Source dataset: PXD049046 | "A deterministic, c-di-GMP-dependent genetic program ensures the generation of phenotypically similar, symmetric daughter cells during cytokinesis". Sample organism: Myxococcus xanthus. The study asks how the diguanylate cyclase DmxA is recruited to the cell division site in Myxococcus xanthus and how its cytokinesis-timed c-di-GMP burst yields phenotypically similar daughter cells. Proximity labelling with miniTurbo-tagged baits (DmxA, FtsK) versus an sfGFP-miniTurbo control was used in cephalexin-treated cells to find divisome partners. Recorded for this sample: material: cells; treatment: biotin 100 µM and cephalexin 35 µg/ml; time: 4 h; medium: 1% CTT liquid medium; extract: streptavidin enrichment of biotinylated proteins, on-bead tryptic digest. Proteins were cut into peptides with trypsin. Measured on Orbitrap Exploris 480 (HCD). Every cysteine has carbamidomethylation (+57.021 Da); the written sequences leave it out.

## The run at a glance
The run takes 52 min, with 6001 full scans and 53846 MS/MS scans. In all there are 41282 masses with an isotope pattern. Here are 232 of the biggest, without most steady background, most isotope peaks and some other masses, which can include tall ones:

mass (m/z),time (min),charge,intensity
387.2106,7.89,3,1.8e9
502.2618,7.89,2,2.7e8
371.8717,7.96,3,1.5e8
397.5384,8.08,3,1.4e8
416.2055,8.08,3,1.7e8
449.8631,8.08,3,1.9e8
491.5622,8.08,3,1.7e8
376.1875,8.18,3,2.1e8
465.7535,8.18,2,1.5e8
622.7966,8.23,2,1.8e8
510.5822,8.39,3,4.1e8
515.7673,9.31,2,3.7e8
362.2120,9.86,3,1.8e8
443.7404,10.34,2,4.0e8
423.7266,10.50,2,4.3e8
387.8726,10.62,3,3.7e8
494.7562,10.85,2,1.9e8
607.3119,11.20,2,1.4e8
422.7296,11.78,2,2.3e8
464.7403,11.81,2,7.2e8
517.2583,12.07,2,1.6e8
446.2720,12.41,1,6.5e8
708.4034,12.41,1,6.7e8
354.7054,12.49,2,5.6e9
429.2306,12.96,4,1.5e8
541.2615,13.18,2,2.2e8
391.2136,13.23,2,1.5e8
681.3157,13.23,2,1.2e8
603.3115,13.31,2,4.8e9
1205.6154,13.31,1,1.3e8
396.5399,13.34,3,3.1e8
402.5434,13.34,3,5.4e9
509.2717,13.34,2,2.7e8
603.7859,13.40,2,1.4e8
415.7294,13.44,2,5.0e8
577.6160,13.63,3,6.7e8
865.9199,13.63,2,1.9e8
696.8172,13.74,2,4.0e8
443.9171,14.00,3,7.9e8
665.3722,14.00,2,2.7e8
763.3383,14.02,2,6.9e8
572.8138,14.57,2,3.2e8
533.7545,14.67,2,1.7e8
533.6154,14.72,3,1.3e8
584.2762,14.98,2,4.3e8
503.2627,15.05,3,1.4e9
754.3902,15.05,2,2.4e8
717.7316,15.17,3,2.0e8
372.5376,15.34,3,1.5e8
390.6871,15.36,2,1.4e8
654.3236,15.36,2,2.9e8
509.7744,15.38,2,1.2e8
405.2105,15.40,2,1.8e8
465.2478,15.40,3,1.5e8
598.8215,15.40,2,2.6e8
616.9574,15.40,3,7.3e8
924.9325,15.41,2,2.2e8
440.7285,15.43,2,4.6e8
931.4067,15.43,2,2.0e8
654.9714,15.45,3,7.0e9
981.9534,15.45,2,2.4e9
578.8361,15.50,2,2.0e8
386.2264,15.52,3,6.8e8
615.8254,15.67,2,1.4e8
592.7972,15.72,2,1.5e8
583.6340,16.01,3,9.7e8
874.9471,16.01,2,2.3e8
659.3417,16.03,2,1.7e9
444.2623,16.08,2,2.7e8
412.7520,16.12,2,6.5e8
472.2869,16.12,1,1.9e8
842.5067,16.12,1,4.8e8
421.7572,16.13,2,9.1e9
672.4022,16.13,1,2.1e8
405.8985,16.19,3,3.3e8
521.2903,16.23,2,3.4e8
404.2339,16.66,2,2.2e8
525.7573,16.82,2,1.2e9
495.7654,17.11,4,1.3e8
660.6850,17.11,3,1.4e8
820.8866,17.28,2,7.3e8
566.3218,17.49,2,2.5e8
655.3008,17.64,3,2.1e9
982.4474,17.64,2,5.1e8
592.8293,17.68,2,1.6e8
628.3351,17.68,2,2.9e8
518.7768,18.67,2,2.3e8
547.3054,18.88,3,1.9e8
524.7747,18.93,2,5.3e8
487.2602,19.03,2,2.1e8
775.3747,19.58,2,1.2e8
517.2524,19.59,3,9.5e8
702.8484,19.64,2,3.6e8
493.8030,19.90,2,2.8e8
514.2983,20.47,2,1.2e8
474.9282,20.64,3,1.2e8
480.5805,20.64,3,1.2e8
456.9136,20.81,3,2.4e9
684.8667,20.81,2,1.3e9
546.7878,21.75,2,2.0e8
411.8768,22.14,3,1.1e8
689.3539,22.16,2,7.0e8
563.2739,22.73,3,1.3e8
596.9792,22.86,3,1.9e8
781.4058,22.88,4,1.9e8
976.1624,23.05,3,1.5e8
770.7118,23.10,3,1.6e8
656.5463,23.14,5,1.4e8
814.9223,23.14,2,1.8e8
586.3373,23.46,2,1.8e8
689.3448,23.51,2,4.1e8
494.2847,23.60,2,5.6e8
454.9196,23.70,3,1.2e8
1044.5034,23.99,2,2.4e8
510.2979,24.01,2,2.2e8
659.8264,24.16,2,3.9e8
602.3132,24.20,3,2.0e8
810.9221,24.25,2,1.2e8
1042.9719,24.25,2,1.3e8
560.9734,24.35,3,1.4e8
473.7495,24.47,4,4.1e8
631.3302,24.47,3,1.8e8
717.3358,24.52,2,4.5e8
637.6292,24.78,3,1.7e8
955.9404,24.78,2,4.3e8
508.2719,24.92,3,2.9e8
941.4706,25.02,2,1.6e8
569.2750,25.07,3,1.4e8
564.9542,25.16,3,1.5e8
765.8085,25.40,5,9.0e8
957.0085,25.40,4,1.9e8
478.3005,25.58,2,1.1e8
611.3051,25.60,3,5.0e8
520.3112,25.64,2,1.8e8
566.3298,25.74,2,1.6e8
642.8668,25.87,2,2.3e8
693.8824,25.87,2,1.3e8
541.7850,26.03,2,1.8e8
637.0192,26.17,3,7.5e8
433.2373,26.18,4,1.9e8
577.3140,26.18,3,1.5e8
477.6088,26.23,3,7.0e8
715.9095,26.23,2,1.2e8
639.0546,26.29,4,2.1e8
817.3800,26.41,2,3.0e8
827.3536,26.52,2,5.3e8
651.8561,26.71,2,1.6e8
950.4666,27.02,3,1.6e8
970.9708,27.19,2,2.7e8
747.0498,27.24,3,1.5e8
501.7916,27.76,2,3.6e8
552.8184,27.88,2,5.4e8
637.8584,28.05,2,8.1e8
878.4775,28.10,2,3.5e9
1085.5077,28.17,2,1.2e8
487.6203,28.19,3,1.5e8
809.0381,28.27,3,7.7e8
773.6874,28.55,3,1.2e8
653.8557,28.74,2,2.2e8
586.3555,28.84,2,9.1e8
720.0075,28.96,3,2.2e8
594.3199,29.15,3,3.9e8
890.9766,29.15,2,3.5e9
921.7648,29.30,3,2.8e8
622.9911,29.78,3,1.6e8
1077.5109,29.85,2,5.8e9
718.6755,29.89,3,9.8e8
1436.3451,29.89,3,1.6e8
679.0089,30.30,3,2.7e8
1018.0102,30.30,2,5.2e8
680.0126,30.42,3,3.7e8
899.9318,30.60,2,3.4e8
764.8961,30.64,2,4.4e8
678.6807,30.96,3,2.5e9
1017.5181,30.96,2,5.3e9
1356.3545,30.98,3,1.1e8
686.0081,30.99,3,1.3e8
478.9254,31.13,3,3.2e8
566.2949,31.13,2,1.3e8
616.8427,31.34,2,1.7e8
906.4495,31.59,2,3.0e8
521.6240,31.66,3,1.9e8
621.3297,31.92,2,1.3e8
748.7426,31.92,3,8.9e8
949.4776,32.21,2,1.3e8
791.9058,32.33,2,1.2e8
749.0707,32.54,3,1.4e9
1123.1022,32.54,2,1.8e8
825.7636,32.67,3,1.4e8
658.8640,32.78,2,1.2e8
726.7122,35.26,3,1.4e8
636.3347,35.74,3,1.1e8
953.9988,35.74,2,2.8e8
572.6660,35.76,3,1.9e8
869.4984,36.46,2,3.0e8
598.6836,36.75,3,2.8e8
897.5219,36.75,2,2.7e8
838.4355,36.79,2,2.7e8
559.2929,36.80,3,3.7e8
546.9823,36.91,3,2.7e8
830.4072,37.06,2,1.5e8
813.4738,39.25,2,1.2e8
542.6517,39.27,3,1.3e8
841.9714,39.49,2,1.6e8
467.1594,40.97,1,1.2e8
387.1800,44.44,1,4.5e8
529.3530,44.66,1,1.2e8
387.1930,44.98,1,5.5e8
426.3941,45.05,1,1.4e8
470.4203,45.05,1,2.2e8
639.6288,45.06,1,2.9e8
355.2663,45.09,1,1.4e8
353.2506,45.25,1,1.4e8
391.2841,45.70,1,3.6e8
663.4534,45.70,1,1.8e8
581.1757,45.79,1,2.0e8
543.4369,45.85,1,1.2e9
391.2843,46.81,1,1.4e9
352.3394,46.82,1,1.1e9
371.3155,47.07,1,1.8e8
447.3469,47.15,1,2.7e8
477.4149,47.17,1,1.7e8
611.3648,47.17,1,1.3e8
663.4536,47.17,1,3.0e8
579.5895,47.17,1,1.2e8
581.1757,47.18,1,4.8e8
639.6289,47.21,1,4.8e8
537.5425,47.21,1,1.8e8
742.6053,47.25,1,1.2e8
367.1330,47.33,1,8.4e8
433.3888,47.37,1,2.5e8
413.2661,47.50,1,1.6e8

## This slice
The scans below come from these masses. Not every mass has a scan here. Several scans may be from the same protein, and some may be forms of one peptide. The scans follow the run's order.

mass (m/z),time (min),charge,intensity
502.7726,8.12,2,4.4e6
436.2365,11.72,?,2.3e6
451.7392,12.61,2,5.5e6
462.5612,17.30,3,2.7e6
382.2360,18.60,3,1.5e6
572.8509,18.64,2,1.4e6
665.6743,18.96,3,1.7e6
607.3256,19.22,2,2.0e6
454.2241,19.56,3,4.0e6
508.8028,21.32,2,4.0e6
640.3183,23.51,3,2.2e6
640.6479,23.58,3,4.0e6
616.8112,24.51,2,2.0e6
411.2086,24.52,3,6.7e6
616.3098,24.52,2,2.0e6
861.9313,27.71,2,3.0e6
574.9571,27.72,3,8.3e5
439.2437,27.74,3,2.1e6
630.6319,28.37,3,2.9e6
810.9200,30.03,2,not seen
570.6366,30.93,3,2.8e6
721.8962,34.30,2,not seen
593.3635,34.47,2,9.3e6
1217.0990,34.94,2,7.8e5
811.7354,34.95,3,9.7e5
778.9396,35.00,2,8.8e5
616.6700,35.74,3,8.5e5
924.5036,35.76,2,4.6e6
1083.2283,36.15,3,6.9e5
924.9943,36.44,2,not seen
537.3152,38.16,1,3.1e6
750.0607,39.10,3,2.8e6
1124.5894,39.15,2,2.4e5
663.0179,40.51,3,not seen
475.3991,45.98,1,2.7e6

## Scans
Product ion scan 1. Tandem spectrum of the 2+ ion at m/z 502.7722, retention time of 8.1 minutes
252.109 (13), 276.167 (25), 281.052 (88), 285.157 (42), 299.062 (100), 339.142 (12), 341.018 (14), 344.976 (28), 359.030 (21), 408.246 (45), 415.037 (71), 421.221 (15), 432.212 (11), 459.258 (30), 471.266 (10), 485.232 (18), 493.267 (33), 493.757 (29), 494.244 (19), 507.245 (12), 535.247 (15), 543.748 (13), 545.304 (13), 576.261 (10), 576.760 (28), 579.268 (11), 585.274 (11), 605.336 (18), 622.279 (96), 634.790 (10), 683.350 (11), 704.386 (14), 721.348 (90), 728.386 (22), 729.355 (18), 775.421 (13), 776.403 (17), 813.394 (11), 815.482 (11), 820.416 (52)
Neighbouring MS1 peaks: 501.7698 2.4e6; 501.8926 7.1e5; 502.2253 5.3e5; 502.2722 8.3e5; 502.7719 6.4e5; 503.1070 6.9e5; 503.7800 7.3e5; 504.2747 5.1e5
Candidates:
1. GATAVATQSAK: fairly confident
Protein: Uncharacterized protein (MXAN_6152, Q1CZ90)
Labelled peaks:
* 493.757 = precursor-H2O 2+
* 605.336 = y6
* 704.386 = y7
* 775.421 = y8

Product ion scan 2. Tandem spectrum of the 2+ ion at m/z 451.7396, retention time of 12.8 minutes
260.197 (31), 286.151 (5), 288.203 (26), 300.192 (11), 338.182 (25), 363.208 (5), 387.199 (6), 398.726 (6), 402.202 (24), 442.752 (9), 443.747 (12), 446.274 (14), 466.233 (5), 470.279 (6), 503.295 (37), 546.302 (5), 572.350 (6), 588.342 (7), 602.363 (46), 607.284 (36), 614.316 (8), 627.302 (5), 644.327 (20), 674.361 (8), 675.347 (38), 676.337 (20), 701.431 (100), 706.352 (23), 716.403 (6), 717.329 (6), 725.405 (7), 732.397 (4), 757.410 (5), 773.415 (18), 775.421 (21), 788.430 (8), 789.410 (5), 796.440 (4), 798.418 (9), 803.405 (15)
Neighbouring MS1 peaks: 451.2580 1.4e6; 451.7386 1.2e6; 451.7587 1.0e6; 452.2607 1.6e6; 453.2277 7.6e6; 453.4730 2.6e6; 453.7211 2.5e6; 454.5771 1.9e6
Candidates:
1. VPVGPDYR: confident
Protein: Sphingosine-1-phosphate lyase (MXAN_2880, Q1D8D2)
Labelled peaks:
* 607.284 = y5
* 338.182 = y2
* 402.202 = y7 2+
* 706.352 = y6
* 803.405 = y7
Apparently also in the isolation window: TVVVTVQR (2+, m/z 451.28): b3 300.192, y4 503.295, y5 602.363, y6 701.431

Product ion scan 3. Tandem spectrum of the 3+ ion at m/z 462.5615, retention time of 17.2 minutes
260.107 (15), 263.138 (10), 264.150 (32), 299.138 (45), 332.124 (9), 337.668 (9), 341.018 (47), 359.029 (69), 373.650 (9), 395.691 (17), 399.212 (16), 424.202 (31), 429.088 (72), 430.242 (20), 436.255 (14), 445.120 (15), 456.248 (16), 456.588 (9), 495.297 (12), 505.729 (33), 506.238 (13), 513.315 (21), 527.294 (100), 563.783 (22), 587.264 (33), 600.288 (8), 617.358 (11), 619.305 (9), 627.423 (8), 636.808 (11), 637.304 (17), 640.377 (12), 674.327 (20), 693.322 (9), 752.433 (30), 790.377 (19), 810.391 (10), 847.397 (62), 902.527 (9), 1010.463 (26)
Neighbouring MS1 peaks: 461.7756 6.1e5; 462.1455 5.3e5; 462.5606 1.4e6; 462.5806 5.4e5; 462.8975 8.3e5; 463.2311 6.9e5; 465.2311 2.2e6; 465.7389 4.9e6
Candidates:
1. MQSFDHLPPTGR: fairly confident
Protein: Sphingosine-1-phosphate lyase (MXAN_2880, Q1D8D2)
Labelled peaks:
* 527.294 = y5
* 264.150 = y5 2+
* 563.783 = y10 2+
* 430.242 = y4
* 260.107 = b2
* 640.377 = y6
* 373.650 = b6 2+
* 619.305 = y11-NH3 2+

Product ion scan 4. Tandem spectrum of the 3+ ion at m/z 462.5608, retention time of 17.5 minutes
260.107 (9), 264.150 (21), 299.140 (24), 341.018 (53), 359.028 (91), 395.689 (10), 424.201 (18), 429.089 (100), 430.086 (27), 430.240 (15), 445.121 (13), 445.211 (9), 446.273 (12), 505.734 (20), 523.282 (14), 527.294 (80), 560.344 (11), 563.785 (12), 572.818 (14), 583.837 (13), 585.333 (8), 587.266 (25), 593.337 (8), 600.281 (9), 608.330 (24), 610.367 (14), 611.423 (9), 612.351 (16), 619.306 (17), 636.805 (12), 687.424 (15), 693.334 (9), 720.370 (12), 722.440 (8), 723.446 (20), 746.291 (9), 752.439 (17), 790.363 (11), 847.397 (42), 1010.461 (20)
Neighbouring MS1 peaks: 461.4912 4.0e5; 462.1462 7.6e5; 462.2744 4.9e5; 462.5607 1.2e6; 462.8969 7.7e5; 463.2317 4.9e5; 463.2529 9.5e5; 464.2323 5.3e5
Same precursor as scan 3 and at about the same time. Recurring here: that scan's b2, y4, y5, y5 2+ and y10 2+.
Candidates:
1. MQSFDHLPPTGR: fairly confident
Protein: Sphingosine-1-phosphate lyase (MXAN_2880, Q1D8D2)
Labelled peaks:
* 527.294 = y5
* 264.150 = y5 2+
* 619.306 = y11-NH3 2+
* 430.240 = y4
* 563.785 = y10 2+
* 746.291 = b6
* 260.107 = b2
* 693.334 = precursor 2+

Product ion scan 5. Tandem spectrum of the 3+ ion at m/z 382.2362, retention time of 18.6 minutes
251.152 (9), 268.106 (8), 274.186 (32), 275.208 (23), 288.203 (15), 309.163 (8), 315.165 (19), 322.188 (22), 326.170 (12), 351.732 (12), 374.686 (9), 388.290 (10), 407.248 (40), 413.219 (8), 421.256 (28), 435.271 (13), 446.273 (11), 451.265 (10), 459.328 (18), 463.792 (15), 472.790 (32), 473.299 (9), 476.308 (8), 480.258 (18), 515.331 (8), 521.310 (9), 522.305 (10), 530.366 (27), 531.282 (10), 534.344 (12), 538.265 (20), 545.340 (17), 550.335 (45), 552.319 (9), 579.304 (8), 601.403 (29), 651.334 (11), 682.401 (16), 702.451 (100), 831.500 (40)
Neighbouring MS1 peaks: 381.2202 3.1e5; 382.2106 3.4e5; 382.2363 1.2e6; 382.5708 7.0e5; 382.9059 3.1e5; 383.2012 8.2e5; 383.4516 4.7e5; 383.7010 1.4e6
Candidates:
1. SILETAAAIKK: confident
Protein: Sphingosine-1-phosphate lyase (MXAN_2880, Q1D8D2)
Labelled peaks:
* 702.451 = y7
* 831.500 = y8
* 407.248 = y8-H2O 2+
* 472.790 = y9 2+
* 601.403 = y6
* 530.366 = y5
* 275.208 = y2
* 315.165 = int. TAAA
* 459.328 = y4
* 463.792 = y9-H2O 2+
* 351.732 = y7 2+
* 388.290 = y3

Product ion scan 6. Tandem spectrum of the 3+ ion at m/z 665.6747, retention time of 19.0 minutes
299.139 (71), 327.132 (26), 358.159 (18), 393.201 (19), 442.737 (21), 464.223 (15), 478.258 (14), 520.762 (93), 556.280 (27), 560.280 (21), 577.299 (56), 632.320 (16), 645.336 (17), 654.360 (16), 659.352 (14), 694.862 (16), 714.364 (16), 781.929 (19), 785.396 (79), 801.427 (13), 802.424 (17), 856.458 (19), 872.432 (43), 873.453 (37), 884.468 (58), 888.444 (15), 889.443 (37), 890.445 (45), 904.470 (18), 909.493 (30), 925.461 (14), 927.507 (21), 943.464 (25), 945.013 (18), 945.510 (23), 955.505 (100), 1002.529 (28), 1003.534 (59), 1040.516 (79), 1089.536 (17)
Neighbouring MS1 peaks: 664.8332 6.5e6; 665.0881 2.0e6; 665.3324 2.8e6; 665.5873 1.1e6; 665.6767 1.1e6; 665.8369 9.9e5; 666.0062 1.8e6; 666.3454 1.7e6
Candidates:
1. GITRPEMVAPASAHPAFDK: fairly confident
Protein: Sphingosine-1-phosphate lyase (MXAN_2880, Q1D8D2)
Labelled peaks:
* 955.505 = b9
* 520.762 = y10 2+
* 785.396 = b7
* 1040.516 = y10
* 884.468 = b8
* 577.299 = y5
* 872.432 = y8
* 556.280 = y11 2+
* 943.464 = y9
* 442.737 = b8 2+
* 927.507 = a9
* 393.201 = b7 2+
* 654.360 = b6
* 714.364 = y6
* 464.223 = int. PASAH
* 478.258 = b9 2+
* 925.461 = y9-H2O

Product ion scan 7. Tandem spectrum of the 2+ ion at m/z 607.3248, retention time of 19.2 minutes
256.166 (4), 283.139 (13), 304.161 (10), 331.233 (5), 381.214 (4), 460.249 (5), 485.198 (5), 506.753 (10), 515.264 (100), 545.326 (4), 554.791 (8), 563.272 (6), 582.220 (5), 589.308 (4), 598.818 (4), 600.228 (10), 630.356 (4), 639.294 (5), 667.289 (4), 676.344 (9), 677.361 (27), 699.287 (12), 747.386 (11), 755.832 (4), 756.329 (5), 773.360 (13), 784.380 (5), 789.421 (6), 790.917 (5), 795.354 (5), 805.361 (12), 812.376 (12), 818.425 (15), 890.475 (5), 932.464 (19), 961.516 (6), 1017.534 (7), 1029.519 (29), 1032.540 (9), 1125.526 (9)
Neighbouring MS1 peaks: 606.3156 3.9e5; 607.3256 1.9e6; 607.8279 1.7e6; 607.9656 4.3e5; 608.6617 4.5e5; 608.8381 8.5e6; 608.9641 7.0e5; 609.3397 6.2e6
Candidates:
1. ALPNASDDVLKA: confident
Protein: Uncharacterized protein (MXAN_6152, Q1CZ90)
Labelled peaks:
* 515.264 = y10 2+
* 1029.519 = y10
* 932.464 = y9
* 818.425 = y8
* 283.139 = int. PNA
* 747.386 = y7
* 506.753 = y10-NH3 2+
* 600.228 = int. PNASDD
* 485.198 = int. PNASD
* 331.233 = y3
* 545.326 = y5

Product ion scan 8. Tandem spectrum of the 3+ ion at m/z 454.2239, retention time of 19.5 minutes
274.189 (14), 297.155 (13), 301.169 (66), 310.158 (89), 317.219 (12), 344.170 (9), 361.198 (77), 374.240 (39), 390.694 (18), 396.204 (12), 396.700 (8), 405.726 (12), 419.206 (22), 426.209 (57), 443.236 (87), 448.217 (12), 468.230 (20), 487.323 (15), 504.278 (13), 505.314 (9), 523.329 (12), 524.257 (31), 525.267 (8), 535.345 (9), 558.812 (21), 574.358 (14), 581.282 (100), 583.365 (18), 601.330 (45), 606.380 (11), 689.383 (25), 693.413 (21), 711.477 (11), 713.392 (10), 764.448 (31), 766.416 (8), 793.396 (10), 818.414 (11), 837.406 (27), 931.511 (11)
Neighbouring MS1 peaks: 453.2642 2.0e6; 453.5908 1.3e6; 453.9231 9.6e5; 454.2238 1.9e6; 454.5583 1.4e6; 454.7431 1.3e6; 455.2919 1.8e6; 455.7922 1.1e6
Candidates: unassigned

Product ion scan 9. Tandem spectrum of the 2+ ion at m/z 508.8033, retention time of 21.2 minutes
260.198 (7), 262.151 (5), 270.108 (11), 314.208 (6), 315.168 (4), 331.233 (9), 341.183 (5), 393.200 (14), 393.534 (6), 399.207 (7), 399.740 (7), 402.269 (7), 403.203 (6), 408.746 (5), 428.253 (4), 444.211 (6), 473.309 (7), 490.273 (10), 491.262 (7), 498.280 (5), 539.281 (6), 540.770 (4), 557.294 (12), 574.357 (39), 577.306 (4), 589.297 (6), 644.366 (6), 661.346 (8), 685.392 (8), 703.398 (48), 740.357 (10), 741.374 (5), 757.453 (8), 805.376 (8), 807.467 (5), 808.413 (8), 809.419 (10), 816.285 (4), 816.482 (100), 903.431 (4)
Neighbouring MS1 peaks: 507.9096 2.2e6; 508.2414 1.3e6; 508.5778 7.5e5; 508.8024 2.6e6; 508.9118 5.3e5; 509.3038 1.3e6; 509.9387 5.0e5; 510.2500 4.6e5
Compared with scan 5, the neutral mass is about 128.09 Da lighter. Shifted by that mass: scan 5's y3 to 260.198 (y2 here), y4 to 331.233 (y3 here), y5 to 402.269 (y4 here), y6 to 473.309 (y5 here), y7 to 574.357 (y6 here).
Candidates:
1. SILETAAAIK: confident
Protein: Sphingosine-1-phosphate lyase (MXAN_2880, Q1D8D2)
Labelled peaks:
* 816.482 = y8
* 703.398 = y7
* 574.357 = y6
* 331.233 = y3
* 685.392 = y7-H2O
* 399.740 = y8-H2O 2+
* 473.309 = y5
* 260.198 = y2
* 402.269 = y4
* 314.208 = b3
* 408.746 = y8 2+
* 315.168 = int. TAAA

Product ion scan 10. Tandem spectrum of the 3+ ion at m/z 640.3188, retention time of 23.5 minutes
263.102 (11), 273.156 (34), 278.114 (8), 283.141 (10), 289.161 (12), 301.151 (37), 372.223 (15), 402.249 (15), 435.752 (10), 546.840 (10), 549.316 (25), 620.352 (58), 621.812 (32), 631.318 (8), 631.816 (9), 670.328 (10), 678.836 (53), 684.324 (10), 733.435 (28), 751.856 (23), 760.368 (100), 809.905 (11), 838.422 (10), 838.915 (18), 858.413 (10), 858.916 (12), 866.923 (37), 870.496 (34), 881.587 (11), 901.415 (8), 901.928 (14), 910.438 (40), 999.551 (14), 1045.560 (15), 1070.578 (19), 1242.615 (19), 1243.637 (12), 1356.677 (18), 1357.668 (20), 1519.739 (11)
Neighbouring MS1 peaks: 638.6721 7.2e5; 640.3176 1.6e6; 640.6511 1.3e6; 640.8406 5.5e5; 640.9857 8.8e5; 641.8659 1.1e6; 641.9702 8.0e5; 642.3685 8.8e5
Candidates:
1. VSGGVYNGDAEHIAFLNR: confident
Protein: Sphingosine-1-phosphate lyase (MXAN_2880, Q1D8D2)
Labelled peaks:
* 760.368 = y13 2+
* 620.352 = y5
* 678.836 = y12 2+
* 910.438 = y17 2+
* 866.923 = y16 2+
* 301.151 = b4
* 870.496 = y7
* 273.156 = a4
* 621.812 = y11 2+
* 733.435 = y6
* 549.316 = y4
* 751.856 = y13-NH3 2+
* 1070.578 = y9
* 1242.615 = y11
* 1356.677 = y12
* 402.249 = y3
* 901.928 = y17-NH3 2+
* 999.551 = y8
* 858.916 = y16-NH3 2+ isotope
* 289.161 = y2
* 1519.739 = y13
* 809.905 = y14 2+
* 435.752 = y7 2+
* 283.141 = b4-H2O
* 858.413 = y16-NH3 2+
* 670.328 = y12-NH3 2+
* 838.422 = y15 2+
* 278.114 = int. YN

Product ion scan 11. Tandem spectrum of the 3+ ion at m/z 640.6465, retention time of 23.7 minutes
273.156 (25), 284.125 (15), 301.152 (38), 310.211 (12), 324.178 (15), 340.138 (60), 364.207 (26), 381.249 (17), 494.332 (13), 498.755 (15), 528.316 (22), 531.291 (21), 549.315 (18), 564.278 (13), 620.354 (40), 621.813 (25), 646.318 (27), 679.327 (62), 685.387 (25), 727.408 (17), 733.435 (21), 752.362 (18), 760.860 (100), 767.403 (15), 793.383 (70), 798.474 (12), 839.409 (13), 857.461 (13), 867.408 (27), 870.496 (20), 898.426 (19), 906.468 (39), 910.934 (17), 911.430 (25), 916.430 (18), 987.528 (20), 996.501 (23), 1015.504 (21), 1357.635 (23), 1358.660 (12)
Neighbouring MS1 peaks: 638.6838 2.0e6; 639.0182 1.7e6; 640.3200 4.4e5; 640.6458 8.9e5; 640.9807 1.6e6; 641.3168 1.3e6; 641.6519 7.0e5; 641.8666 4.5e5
Compared with scan 10, the neutral mass is about 0.98 Da heavier. Recurring here: that scan's b4, y4, y5, y6, y7 and y11 2+. Moved by the same mass, divided by the ion's charge: scan 10's y12 to 1357.635, y12 2+ to 679.327, y13 2+ to 760.860, y16 2+ to 867.408, y17 2+ to 910.934.
Candidates:
1. VSGGVYN[Deamidated]GDAEHIAFLNR: confident
Protein: Sphingosine-1-phosphate lyase (MXAN_2880, Q1D8D2)
Labelled peaks:
* 760.860 = y13 2+
* 679.327 = y12 2+
* 620.354 = y5
* 301.152 = b4
* 867.408 = y16 2+
* 273.156 = a4
* 621.813 = y11 2+
* 911.430 = y17 2+ isotope
* 1357.635 = y12
* 733.435 = y6
* 870.496 = y7
* 549.315 = y4
* 910.934 = y17 2+

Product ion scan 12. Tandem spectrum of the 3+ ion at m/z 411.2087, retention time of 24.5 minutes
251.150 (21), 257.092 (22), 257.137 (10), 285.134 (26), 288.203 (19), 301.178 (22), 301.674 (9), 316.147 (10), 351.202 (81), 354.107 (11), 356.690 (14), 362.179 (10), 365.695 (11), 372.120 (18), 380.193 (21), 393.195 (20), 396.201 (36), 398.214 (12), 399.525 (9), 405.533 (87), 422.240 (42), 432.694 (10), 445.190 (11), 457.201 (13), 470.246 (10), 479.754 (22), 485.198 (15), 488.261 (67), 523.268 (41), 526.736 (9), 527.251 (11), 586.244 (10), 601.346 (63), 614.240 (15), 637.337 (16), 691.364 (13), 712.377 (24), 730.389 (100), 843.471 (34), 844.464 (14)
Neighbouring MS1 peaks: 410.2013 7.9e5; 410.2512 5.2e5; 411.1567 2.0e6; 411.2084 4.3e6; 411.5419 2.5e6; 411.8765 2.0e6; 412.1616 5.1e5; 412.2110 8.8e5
Candidates:
1. WSDIELHFGK: confident
Protein: Glyoxalase (MXAN_2224, Q1DA78)
Labelled peaks:
* 730.389 = y6
* 405.533 = precursor-NH3 3+
* 351.202 = y3
* 488.261 = y4
* 601.346 = y5
* 422.240 = y7 2+
* 523.268 = y9 2+
* 843.471 = y7
* 285.134 = int. HF
* 712.377 = y6-H2O
* 301.178 = y5 2+
* 479.754 = y8 2+
* 251.150 = int. LH
* 380.193 = int. ELH
* 356.690 = y6-H2O 2+
* 445.190 = int. SDIE
* 365.695 = y6 2+

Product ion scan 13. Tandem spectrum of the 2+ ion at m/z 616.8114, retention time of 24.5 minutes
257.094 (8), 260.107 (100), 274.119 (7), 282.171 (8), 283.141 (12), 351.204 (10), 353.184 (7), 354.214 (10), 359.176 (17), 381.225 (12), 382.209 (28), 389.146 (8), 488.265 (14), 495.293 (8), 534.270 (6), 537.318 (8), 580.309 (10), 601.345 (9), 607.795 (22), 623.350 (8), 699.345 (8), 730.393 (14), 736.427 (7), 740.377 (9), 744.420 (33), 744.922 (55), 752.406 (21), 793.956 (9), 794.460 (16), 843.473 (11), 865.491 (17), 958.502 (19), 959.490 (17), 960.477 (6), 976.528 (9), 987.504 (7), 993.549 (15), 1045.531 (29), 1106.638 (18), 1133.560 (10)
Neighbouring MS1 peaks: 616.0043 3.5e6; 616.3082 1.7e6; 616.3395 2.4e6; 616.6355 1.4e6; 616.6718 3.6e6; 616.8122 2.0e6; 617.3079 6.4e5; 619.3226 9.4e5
Candidates:
1. WSDIELHFGK via the M+1 peak: confident
Protein: Glyoxalase (MXAN_2224, Q1DA78)
Labelled peaks:
* 1045.531 = y9
* 607.795 = precursor-NH3 2+
* 958.502 = y8
* 488.265 = y4
* 730.393 = y6
* 843.473 = y7
* 351.204 = y3
* 601.345 = y5
* 389.146 = b3
* 274.119 = b2

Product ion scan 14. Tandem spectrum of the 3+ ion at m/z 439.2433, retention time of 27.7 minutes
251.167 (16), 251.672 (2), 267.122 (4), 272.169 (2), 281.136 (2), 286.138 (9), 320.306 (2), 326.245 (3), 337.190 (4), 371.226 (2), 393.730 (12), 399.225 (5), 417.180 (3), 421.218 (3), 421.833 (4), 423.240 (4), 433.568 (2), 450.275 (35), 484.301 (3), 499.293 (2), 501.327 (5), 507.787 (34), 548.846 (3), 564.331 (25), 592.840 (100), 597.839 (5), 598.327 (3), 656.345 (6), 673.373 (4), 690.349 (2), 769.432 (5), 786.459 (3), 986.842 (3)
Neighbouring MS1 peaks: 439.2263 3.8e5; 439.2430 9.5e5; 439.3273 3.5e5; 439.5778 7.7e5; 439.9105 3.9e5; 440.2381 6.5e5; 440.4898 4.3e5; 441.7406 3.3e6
Candidates:
1. MGLDILGDAVRR: confident
Protein: Peptidase, M16 (Pitrilysin) family (MXAN_1141, Q1DD72)
Labelled peaks:
* 592.840 = y11 2+
* 450.275 = y8 2+
* 507.787 = y9 2+
* 564.331 = y10 2+
* 251.167 = y4 2+
* 393.730 = y7 2+
* 286.138 = int. GLD
* 656.345 = y6-NH3
* 399.225 = int. GLDI
* 501.327 = y4
* 769.432 = y7-NH3
* 337.190 = y6 2+
* 673.373 = y6
* 786.459 = y7
* 484.301 = y4-NH3
* 417.180 = b4
* 433.568 = precursor-NH3 3+

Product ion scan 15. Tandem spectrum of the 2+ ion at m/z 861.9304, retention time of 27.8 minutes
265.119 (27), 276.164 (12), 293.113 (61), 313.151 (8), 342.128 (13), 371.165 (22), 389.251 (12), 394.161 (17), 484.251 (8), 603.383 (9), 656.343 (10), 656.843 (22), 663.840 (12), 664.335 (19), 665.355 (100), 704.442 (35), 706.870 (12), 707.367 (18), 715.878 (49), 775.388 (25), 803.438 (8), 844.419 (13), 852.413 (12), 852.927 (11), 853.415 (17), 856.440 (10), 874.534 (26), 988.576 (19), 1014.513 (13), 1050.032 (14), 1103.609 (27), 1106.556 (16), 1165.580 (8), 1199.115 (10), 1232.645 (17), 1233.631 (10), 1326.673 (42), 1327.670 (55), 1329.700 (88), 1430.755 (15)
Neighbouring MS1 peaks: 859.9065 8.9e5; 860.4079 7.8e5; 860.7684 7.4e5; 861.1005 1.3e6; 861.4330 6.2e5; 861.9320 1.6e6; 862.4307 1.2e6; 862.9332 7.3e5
Candidates:
1. YETPEDNGITTLLTR: confident
Protein: Peptidase, M16 (Pitrilysin) family (MXAN_1141, Q1DD72)
Labelled peaks:
* 665.355 = y12 2+
* 1329.700 = y12
* 293.113 = b2
* 715.878 = y13 2+
* 1103.609 = y10
* 265.119 = a2
* 874.534 = y8
* 656.843 = y12-NH3 2+
* 988.576 = y9
* 707.367 = y13-NH3 2+
* 394.161 = b3
* 853.415 = precursor-NH3 2+
* 1232.645 = y11
* 1430.755 = y13
* 342.128 = int. PED
* 706.870 = y13-H2O 2+
* 276.164 = y2
* 389.251 = y3
* 852.927 = precursor-H2O 2+
* 656.343 = y12-H2O 2+
* 603.383 = y5

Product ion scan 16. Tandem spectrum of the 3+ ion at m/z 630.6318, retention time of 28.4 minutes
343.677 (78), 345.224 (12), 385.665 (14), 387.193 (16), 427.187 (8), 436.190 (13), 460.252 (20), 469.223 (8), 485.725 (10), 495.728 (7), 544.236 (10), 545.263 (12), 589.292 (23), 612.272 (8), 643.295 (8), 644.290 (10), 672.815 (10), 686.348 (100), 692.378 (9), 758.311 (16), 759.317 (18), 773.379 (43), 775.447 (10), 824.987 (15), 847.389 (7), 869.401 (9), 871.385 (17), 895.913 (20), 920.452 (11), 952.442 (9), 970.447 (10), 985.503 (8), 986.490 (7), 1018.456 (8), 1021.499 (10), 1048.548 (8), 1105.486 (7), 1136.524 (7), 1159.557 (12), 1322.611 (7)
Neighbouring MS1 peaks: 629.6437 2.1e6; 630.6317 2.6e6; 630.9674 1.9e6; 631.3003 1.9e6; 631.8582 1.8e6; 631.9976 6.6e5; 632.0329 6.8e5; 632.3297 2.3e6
Candidates:
1. VPFSHWDTFSPEDVAR: confident
Protein: Metalloprotease TldD (tldD, A0AAE6KS01)
Labelled peaks:
* 686.348 = y6
* 343.677 = y6 2+
* 773.379 = y7
* 589.292 = y5
* 895.913 = y15 2+
* 460.252 = y4
* 387.193 = y7 2+
* 345.224 = y3
* 920.452 = y8
* 970.447 = b8
* 485.725 = b8 2+
* 1021.499 = y9
* 952.442 = b8-H2O
* 869.401 = b7
* 469.223 = int. PFSH
* 1136.524 = y10
* 1322.611 = y11
* 847.389 = y14 2+

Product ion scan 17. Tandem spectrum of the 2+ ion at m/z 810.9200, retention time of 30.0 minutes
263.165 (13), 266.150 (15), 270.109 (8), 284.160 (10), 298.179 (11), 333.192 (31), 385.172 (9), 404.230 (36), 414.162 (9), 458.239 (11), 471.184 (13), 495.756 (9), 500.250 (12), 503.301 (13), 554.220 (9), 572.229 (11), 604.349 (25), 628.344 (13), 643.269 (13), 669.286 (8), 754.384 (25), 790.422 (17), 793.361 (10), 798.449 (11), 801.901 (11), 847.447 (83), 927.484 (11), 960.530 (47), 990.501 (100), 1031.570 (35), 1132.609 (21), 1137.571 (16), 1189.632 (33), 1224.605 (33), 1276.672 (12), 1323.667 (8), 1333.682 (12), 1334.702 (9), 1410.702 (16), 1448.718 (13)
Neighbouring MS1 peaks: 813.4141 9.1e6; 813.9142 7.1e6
Candidates:
1. IPSVSFPGFDATQVR: confident
Protein: M20/M25/M40 family metallo-hydrolase (HNV28_25335, A0A7Y4ILT6)
Labelled peaks:
* 990.501 = y9
* 1224.605 = y11
* 754.384 = y14 2+
* 1410.702 = y13
* 1137.571 = y10
* 266.150 = int. PSV-H2O
* 503.301 = y4
* 298.179 = b3
* 284.160 = int. PSV
* 495.756 = y9 2+
* 1323.667 = y12

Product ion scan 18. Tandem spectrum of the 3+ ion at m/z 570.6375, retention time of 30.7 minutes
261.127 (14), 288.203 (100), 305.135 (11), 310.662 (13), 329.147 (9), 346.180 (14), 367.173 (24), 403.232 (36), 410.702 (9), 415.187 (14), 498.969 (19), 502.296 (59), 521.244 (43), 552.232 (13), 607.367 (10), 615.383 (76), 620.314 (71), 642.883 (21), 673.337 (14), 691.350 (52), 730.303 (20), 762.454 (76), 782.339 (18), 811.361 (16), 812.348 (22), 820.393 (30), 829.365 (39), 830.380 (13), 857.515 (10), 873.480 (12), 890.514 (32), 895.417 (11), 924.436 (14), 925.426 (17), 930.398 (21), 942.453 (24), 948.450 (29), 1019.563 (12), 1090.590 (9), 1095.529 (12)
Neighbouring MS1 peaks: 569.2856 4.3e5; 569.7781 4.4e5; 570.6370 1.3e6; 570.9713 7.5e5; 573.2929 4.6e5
Candidates:
1. HTQPGVAEQFLVDLR: confident
Protein: Sphingosine-1-phosphate lyase (MXAN_2880, Q1D8D2)
Labelled peaks:
* 288.203 = y2
* 615.383 = y5
* 762.454 = y6
* 620.314 = b6
* 502.296 = y4
* 691.350 = b7
* 521.244 = b5
* 403.232 = y3
* 890.514 = y7
* 820.393 = b8
* 948.450 = b9
* 367.173 = b3
* 346.180 = b7 2+
* 673.337 = b7-H2O
* 261.127 = b5 2+
* 310.662 = b6 2+
* 873.480 = y7-NH3
* 1095.529 = b10
* 1019.563 = y8
* 410.702 = b8 2+
* 1090.590 = y9
* 329.147 = int. AEQ

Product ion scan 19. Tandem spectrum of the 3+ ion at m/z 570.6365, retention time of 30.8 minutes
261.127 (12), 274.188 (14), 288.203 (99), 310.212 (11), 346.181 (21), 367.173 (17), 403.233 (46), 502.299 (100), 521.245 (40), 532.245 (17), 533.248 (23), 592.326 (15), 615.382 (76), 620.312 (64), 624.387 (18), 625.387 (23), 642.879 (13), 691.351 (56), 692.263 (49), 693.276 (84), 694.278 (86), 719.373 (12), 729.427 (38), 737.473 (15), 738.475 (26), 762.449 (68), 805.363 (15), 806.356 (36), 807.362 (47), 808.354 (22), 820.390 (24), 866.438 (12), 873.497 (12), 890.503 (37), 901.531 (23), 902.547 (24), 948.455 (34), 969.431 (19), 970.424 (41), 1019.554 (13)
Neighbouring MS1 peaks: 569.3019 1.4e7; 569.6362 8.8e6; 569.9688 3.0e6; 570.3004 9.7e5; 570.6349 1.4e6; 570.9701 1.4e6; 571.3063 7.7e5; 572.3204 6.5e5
Same precursor as scan 18 and at about the same time. The peaks in common include scan 18's b9, y2, y3, y4, y5, y6, y7 and y8.
Candidates:
1. HTQPGVAEQFLVDLR: confident
Protein: Sphingosine-1-phosphate lyase (MXAN_2880, Q1D8D2)
Labelled peaks:
* 502.299 = y4
* 288.203 = y2
* 615.382 = y5
* 762.449 = y6
* 620.312 = b6
* 691.351 = b7
* 403.233 = y3
* 521.245 = b5
* 890.503 = y7
* 948.455 = b9
* 820.390 = b8
* 346.181 = b7 2+
* 367.173 = b3
* 1019.554 = y8
* 261.127 = b5 2+

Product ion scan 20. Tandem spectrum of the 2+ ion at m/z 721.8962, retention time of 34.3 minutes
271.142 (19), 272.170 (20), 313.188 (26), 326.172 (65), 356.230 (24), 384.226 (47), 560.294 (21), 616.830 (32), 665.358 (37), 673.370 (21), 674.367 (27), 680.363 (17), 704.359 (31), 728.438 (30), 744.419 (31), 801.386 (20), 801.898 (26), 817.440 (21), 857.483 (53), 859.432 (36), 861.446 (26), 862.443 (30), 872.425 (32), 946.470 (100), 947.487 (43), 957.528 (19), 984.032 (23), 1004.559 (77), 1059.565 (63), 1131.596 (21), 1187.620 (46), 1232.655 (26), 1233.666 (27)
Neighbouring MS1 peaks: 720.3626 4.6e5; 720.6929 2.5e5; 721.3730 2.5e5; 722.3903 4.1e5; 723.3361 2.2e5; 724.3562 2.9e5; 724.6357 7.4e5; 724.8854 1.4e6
Candidates:
1. ALAGAISDAIQAWR: fairly confident
Protein: Metal-dependent carboxypeptidase (HNV28_25445, A0A7Y4ILT8)
Labelled peaks:
* 946.470 = y8
* 1059.565 = y9
* 384.226 = b5
* 1187.620 = y11
* 859.432 = y7
* 744.419 = y6
* 313.188 = b4
* 356.230 = a5
* 673.370 = y5
* 560.294 = y4

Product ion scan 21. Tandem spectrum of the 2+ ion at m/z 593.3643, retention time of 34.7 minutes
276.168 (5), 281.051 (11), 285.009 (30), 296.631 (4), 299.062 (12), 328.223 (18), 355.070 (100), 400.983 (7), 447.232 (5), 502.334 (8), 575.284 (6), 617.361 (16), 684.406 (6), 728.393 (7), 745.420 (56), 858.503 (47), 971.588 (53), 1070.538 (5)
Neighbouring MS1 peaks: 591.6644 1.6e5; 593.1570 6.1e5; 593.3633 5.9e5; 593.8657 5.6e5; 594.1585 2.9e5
Candidates:
1. TLLLQDILTR: confident
Protein: Peptidase, M16 (Pitrilysin) family (MXAN_1141, Q1DD72)
Labelled peaks:
* 745.420 = y6
* 971.588 = y8
* 858.503 = y7
* 328.223 = b3
* 617.361 = y5
* 502.334 = y4
* 728.393 = y6-NH3
* 276.168 = y2

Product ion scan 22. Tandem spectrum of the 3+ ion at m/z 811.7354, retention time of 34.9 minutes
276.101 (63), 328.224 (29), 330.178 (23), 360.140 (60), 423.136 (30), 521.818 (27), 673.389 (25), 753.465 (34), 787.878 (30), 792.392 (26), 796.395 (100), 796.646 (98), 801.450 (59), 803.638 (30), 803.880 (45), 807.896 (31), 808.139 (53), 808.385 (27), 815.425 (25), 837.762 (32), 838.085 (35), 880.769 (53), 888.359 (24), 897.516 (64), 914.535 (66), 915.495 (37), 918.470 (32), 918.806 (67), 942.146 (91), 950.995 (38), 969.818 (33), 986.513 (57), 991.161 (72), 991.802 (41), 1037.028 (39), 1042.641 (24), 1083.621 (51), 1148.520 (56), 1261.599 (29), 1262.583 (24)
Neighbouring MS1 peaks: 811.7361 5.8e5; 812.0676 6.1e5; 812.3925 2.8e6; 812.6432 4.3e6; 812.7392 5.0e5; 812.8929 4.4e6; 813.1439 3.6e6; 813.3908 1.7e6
Candidates:
1. FSLIDPTGNNIIFIQRDEPED: fairly confident
Protein: Glyoxalase (MXAN_2224, Q1DA78)
Labelled peaks:
* 360.140 = y3
* 1148.520 = y9
* 915.495 = b16 2+
* 1261.599 = y10
* 888.359 = y7
* 330.178 = b3-H2O

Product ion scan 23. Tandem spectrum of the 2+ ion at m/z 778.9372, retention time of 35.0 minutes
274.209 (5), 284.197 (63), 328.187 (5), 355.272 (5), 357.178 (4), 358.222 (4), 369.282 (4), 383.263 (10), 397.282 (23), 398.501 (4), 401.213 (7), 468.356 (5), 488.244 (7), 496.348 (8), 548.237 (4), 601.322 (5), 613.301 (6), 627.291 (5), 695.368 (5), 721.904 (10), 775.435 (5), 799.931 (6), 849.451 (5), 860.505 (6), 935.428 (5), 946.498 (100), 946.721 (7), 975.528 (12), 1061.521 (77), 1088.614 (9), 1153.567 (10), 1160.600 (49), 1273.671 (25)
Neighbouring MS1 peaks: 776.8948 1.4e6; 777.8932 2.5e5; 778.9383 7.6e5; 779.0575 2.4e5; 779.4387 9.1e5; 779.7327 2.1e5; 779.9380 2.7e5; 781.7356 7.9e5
Candidates:
1. GLILVDPTFLSPER: confident
Protein: Hydrolase (BHS09_37195, A0AAE6KW35)
Labelled peaks:
* 946.498 = y8
* 1061.521 = y9
* 284.197 = b3
* 1160.600 = y10
* 1273.671 = y11
* 397.282 = b4
* 496.348 = b5
* 401.213 = y3
* 488.244 = y4
* 328.187 = int. LVD
* 849.451 = y7
* 468.356 = a5
* 601.322 = y5
* 369.282 = a4

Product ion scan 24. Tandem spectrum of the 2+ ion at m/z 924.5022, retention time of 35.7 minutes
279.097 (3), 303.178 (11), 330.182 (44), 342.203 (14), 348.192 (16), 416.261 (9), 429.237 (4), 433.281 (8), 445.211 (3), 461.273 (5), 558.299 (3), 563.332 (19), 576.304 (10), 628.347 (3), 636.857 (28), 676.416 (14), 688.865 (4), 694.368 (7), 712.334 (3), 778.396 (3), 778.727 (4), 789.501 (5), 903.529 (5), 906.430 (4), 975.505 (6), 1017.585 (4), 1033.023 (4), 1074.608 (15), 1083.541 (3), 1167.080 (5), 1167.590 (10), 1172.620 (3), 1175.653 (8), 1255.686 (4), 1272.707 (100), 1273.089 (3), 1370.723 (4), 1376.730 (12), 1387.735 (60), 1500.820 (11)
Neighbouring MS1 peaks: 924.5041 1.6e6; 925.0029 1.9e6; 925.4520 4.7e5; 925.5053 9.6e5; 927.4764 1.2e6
Candidates:
1. FSLIDPTGNNIIFIQR: confident
Protein: Glyoxalase (MXAN_2224, Q1DA78)
Labelled peaks:
* 1272.707 = y11
* 1387.735 = y12
* 330.182 = b3-H2O
* 636.857 = y11 2+
* 563.332 = y4
* 348.192 = b3
* 1074.608 = y9
* 342.203 = int. LID
* 676.416 = y5
* 303.178 = y2
* 1500.820 = y13
* 576.304 = b5
* 416.261 = y3
* 433.281 = a4
* 1175.653 = y10
* 694.368 = y12 2+
* 789.501 = y6
* 461.273 = b4
* 1255.686 = y11-NH3
* 1017.585 = y8
* 429.237 = int. SLID
* 628.347 = y11-NH3 2+
* 558.299 = b5-H2O

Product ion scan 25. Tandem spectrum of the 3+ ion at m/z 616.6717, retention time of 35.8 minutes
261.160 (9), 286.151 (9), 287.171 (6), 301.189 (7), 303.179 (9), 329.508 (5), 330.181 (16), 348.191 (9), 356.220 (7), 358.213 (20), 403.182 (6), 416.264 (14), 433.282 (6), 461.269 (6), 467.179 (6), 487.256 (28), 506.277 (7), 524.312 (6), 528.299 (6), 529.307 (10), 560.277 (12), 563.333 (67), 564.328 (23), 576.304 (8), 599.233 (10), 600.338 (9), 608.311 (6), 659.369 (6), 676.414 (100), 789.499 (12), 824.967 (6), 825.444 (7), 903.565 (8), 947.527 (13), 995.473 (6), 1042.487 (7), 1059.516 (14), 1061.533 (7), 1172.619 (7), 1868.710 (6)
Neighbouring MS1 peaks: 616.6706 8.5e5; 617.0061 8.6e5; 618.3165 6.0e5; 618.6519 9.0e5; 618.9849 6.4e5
Same neutral mass as scan 24, at another charge and at about the same time. Recurring here: that scan's b3, b4, b5, y2, y3, y4, y5 and y6.
Candidates:
1. FSLIDPTGNNIIFIQR: confident
Protein: Glyoxalase (MXAN_2224, Q1DA78)
Labelled peaks:
* 676.414 = y5
* 563.333 = y4
* 330.181 = b3-H2O
* 1059.516 = b10
* 416.264 = y3
* 789.499 = y6
* 286.151 = y2-NH3
* 261.160 = int. IF
* 303.179 = y2
* 348.191 = b3
* 576.304 = b5
* 1042.487 = b10-NH3
* 461.269 = b4
* 433.282 = a4

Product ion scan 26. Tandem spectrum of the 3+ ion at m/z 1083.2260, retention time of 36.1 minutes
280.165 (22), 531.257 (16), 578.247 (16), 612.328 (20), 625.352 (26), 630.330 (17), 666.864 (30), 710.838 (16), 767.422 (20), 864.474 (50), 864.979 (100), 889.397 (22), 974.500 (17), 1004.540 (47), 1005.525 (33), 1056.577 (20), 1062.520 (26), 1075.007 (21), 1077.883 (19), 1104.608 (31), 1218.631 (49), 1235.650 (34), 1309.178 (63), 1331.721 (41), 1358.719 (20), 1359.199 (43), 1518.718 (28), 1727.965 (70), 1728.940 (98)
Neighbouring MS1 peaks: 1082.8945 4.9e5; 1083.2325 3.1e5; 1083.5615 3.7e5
Candidates: no peptide assigned

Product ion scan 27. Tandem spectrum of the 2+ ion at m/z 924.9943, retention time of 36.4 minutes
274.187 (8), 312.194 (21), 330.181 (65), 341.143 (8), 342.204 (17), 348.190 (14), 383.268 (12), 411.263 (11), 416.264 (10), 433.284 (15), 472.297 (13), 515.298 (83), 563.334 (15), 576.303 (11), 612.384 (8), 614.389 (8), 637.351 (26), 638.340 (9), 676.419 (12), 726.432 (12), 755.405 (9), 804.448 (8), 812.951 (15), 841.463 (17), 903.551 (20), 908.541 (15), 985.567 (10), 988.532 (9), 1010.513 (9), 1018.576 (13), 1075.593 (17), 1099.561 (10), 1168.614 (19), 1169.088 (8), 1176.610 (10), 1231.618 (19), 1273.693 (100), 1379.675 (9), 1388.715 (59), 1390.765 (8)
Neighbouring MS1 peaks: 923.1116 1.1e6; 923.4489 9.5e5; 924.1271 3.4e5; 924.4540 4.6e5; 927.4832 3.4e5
Against scan 25, this peptide measures about 0.98 Da heavier. Shared peaks include scan 25's b3, b5, y3, y4 and y5.
Candidates:
1. FSLIDPTGN[Deamidated]NIIFIQR: fairly confident
Protein: Glyoxalase (MXAN_2224, Q1DA78)
Labelled peaks:
* 1273.693 = y11
* 330.181 = b3-H2O
* 1388.715 = y12
* 637.351 = y11 2+
* 903.551 = y7
* 342.204 = int. LID
* 1075.593 = y9
* 563.334 = y4
* 348.190 = b3
* 1018.576 = y8
* 676.419 = y5
* 576.303 = b5
* 416.264 = y3

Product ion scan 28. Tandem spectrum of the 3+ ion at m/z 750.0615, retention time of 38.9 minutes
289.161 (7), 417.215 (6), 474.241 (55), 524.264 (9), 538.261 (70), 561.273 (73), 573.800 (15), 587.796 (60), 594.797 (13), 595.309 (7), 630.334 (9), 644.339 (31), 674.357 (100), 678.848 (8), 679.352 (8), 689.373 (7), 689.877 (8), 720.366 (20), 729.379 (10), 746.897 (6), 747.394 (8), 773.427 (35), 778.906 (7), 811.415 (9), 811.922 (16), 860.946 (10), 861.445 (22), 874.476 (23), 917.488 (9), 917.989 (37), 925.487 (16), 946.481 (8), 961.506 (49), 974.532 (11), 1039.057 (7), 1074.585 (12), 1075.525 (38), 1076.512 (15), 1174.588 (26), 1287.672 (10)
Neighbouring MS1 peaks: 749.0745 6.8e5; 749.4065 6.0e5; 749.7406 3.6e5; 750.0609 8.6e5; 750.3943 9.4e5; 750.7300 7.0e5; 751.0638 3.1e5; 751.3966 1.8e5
Candidates:
1. VGDPQQHALEVLSTVLSGQGGR: confident
Protein: Peptidase, M16 (Pitrilysin) family (MXAN_1141, Q1DD72)
Labelled peaks:
* 674.357 = y7
* 561.273 = y6
* 538.261 = b10 2+
* 587.796 = b11 2+
* 474.241 = y5
* 961.506 = y10
* 1075.525 = b10
* 773.427 = y8
* 644.339 = b12 2+
* 1174.588 = b11
* 874.476 = y9
* 1074.585 = y11
* 729.379 = b14-H2O 2+
* 1287.672 = b12
* 946.481 = b9
* 679.352 = b13-NH3 2+
* 678.848 = b13-H2O 2+
* 289.161 = y3
* 778.906 = b15-H2O 2+
* 417.215 = y4

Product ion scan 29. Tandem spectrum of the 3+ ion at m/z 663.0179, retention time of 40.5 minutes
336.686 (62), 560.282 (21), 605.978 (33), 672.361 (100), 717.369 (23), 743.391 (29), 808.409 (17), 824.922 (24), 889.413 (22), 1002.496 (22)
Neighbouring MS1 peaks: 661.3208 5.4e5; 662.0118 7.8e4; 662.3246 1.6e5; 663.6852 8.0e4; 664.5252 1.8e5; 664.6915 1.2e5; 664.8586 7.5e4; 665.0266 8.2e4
Candidates:
1. VLEAFEEALELAPSALER: tentative
Protein: Stilbene synthase (BHS09_33270, A0AAE6KVF5), if the peptide is right
Labelled peaks:
* 672.361 = y6
* 743.391 = y7
* 1002.496 = b9
* 889.413 = b8

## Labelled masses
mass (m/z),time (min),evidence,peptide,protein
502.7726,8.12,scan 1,GATAVATQSAK,Uncharacterized protein (Q1CZ90)
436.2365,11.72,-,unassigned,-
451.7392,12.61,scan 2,VPVGPDYR,Sphingosine-1-phosphate lyase (Q1D8D2)
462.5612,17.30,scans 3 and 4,MQSFDHLPPTGR,Sphingosine-1-phosphate lyase (Q1D8D2)
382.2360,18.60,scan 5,SILETAAAIKK,Sphingosine-1-phosphate lyase (Q1D8D2)
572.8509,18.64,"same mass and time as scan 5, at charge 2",SILETAAAIKK,Sphingosine-1-phosphate lyase (Q1D8D2)
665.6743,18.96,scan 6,GITRPEMVAPASAHPAFDK,Sphingosine-1-phosphate lyase (Q1D8D2)
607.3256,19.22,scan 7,ALPNASDDVLKA,Uncharacterized protein (Q1CZ90)
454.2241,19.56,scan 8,unassigned,-
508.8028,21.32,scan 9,SILETAAAIK,Sphingosine-1-phosphate lyase (Q1D8D2)
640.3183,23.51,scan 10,VSGGVYNGDAEHIAFLNR,Sphingosine-1-phosphate lyase (Q1D8D2)
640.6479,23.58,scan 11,VSGGVYN[Deamidated]GDAEHIAFLNR,Sphingosine-1-phosphate lyase (Q1D8D2)
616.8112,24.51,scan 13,WSDIELHFGK via the M+1 peak,Glyoxalase (Q1DA78)
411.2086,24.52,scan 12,WSDIELHFGK,Glyoxalase (Q1DA78)
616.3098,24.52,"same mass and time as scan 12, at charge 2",WSDIELHFGK,Glyoxalase (Q1DA78)
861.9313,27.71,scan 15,YETPEDNGITTLLTR,"Peptidase, M16 (Pitrilysin) family (Q1DD72)"
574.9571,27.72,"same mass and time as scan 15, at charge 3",YETPEDNGITTLLTR,"Peptidase, M16 (Pitrilysin) family (Q1DD72)"
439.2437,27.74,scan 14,MGLDILGDAVRR,"Peptidase, M16 (Pitrilysin) family (Q1DD72)"
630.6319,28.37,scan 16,VPFSHWDTFSPEDVAR,tldD
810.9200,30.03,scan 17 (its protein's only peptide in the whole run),IPSVSFPGFDATQVR,M20/M25/M40 family metallo-hydrolase (A0A7Y4ILT6) (rests on one peptide)
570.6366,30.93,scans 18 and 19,HTQPGVAEQFLVDLR,Sphingosine-1-phosphate lyase (Q1D8D2)
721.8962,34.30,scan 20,ALAGAISDAIQAWR,Metal-dependent carboxypeptidase (A0A7Y4ILT8)
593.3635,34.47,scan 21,TLLLQDILTR,"Peptidase, M16 (Pitrilysin) family (Q1DD72)"
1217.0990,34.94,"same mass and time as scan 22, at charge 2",FSLIDPTGNNIIFIQRDEPED,Glyoxalase (Q1DA78)
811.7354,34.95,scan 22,FSLIDPTGNNIIFIQRDEPED,Glyoxalase (Q1DA78)
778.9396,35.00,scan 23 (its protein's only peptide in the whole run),GLILVDPTFLSPER,Hydrolase (A0AAE6KW35) (rests on one peptide)
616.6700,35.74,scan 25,FSLIDPTGNNIIFIQR,Glyoxalase (Q1DA78)
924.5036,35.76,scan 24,FSLIDPTGNNIIFIQR,Glyoxalase (Q1DA78)
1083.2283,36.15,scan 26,unassigned,-
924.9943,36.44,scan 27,FSLIDPTGN[Deamidated]NIIFIQR,Glyoxalase (Q1DA78)
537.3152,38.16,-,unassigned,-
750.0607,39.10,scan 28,VGDPQQHALEVLSTVLSGQGGR,"Peptidase, M16 (Pitrilysin) family (Q1DD72)"
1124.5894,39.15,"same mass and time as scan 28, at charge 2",VGDPQQHALEVLSTVLSGQGGR,"Peptidase, M16 (Pitrilysin) family (Q1DD72)"
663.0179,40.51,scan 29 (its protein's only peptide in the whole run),VLEAFEEALELAPSALER (uncertain),"Stilbene synthase (A0AAE6KVF5), if the peptide is right (rests on one peptide)"
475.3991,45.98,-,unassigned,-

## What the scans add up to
- Scans 1 and 7: 2 peptides of Uncharacterized protein (MXAN_6152, Q1CZ90). These scans cover residues 111-121 and 261-272 of its 423 residues.
- Scans 2, 3, 4, 5, 6, 9, 10, 11, 18 and 19: 7 peptides of Sphingosine-1-phosphate lyase (MXAN_2880, Q1D8D2). These scans cover residues 59-70, 95-112, 189-207, 219-226, 381-391 and 449-463 of its 509 residues.
- Scans 12, 13, 22, 24, 25 and 27: 3 peptides of Glyoxalase (MXAN_2224, Q1DA78). These scans cover residues 67-76 and 134-154 of its 280 residues.
- Scans 14, 15, 21 and 28: 4 peptides of Peptidase, M16 (Pitrilysin) family (MXAN_1141, Q1DD72). These scans cover residues 164-175, 563-577, 648-657 and 777-798 of its 934 residues.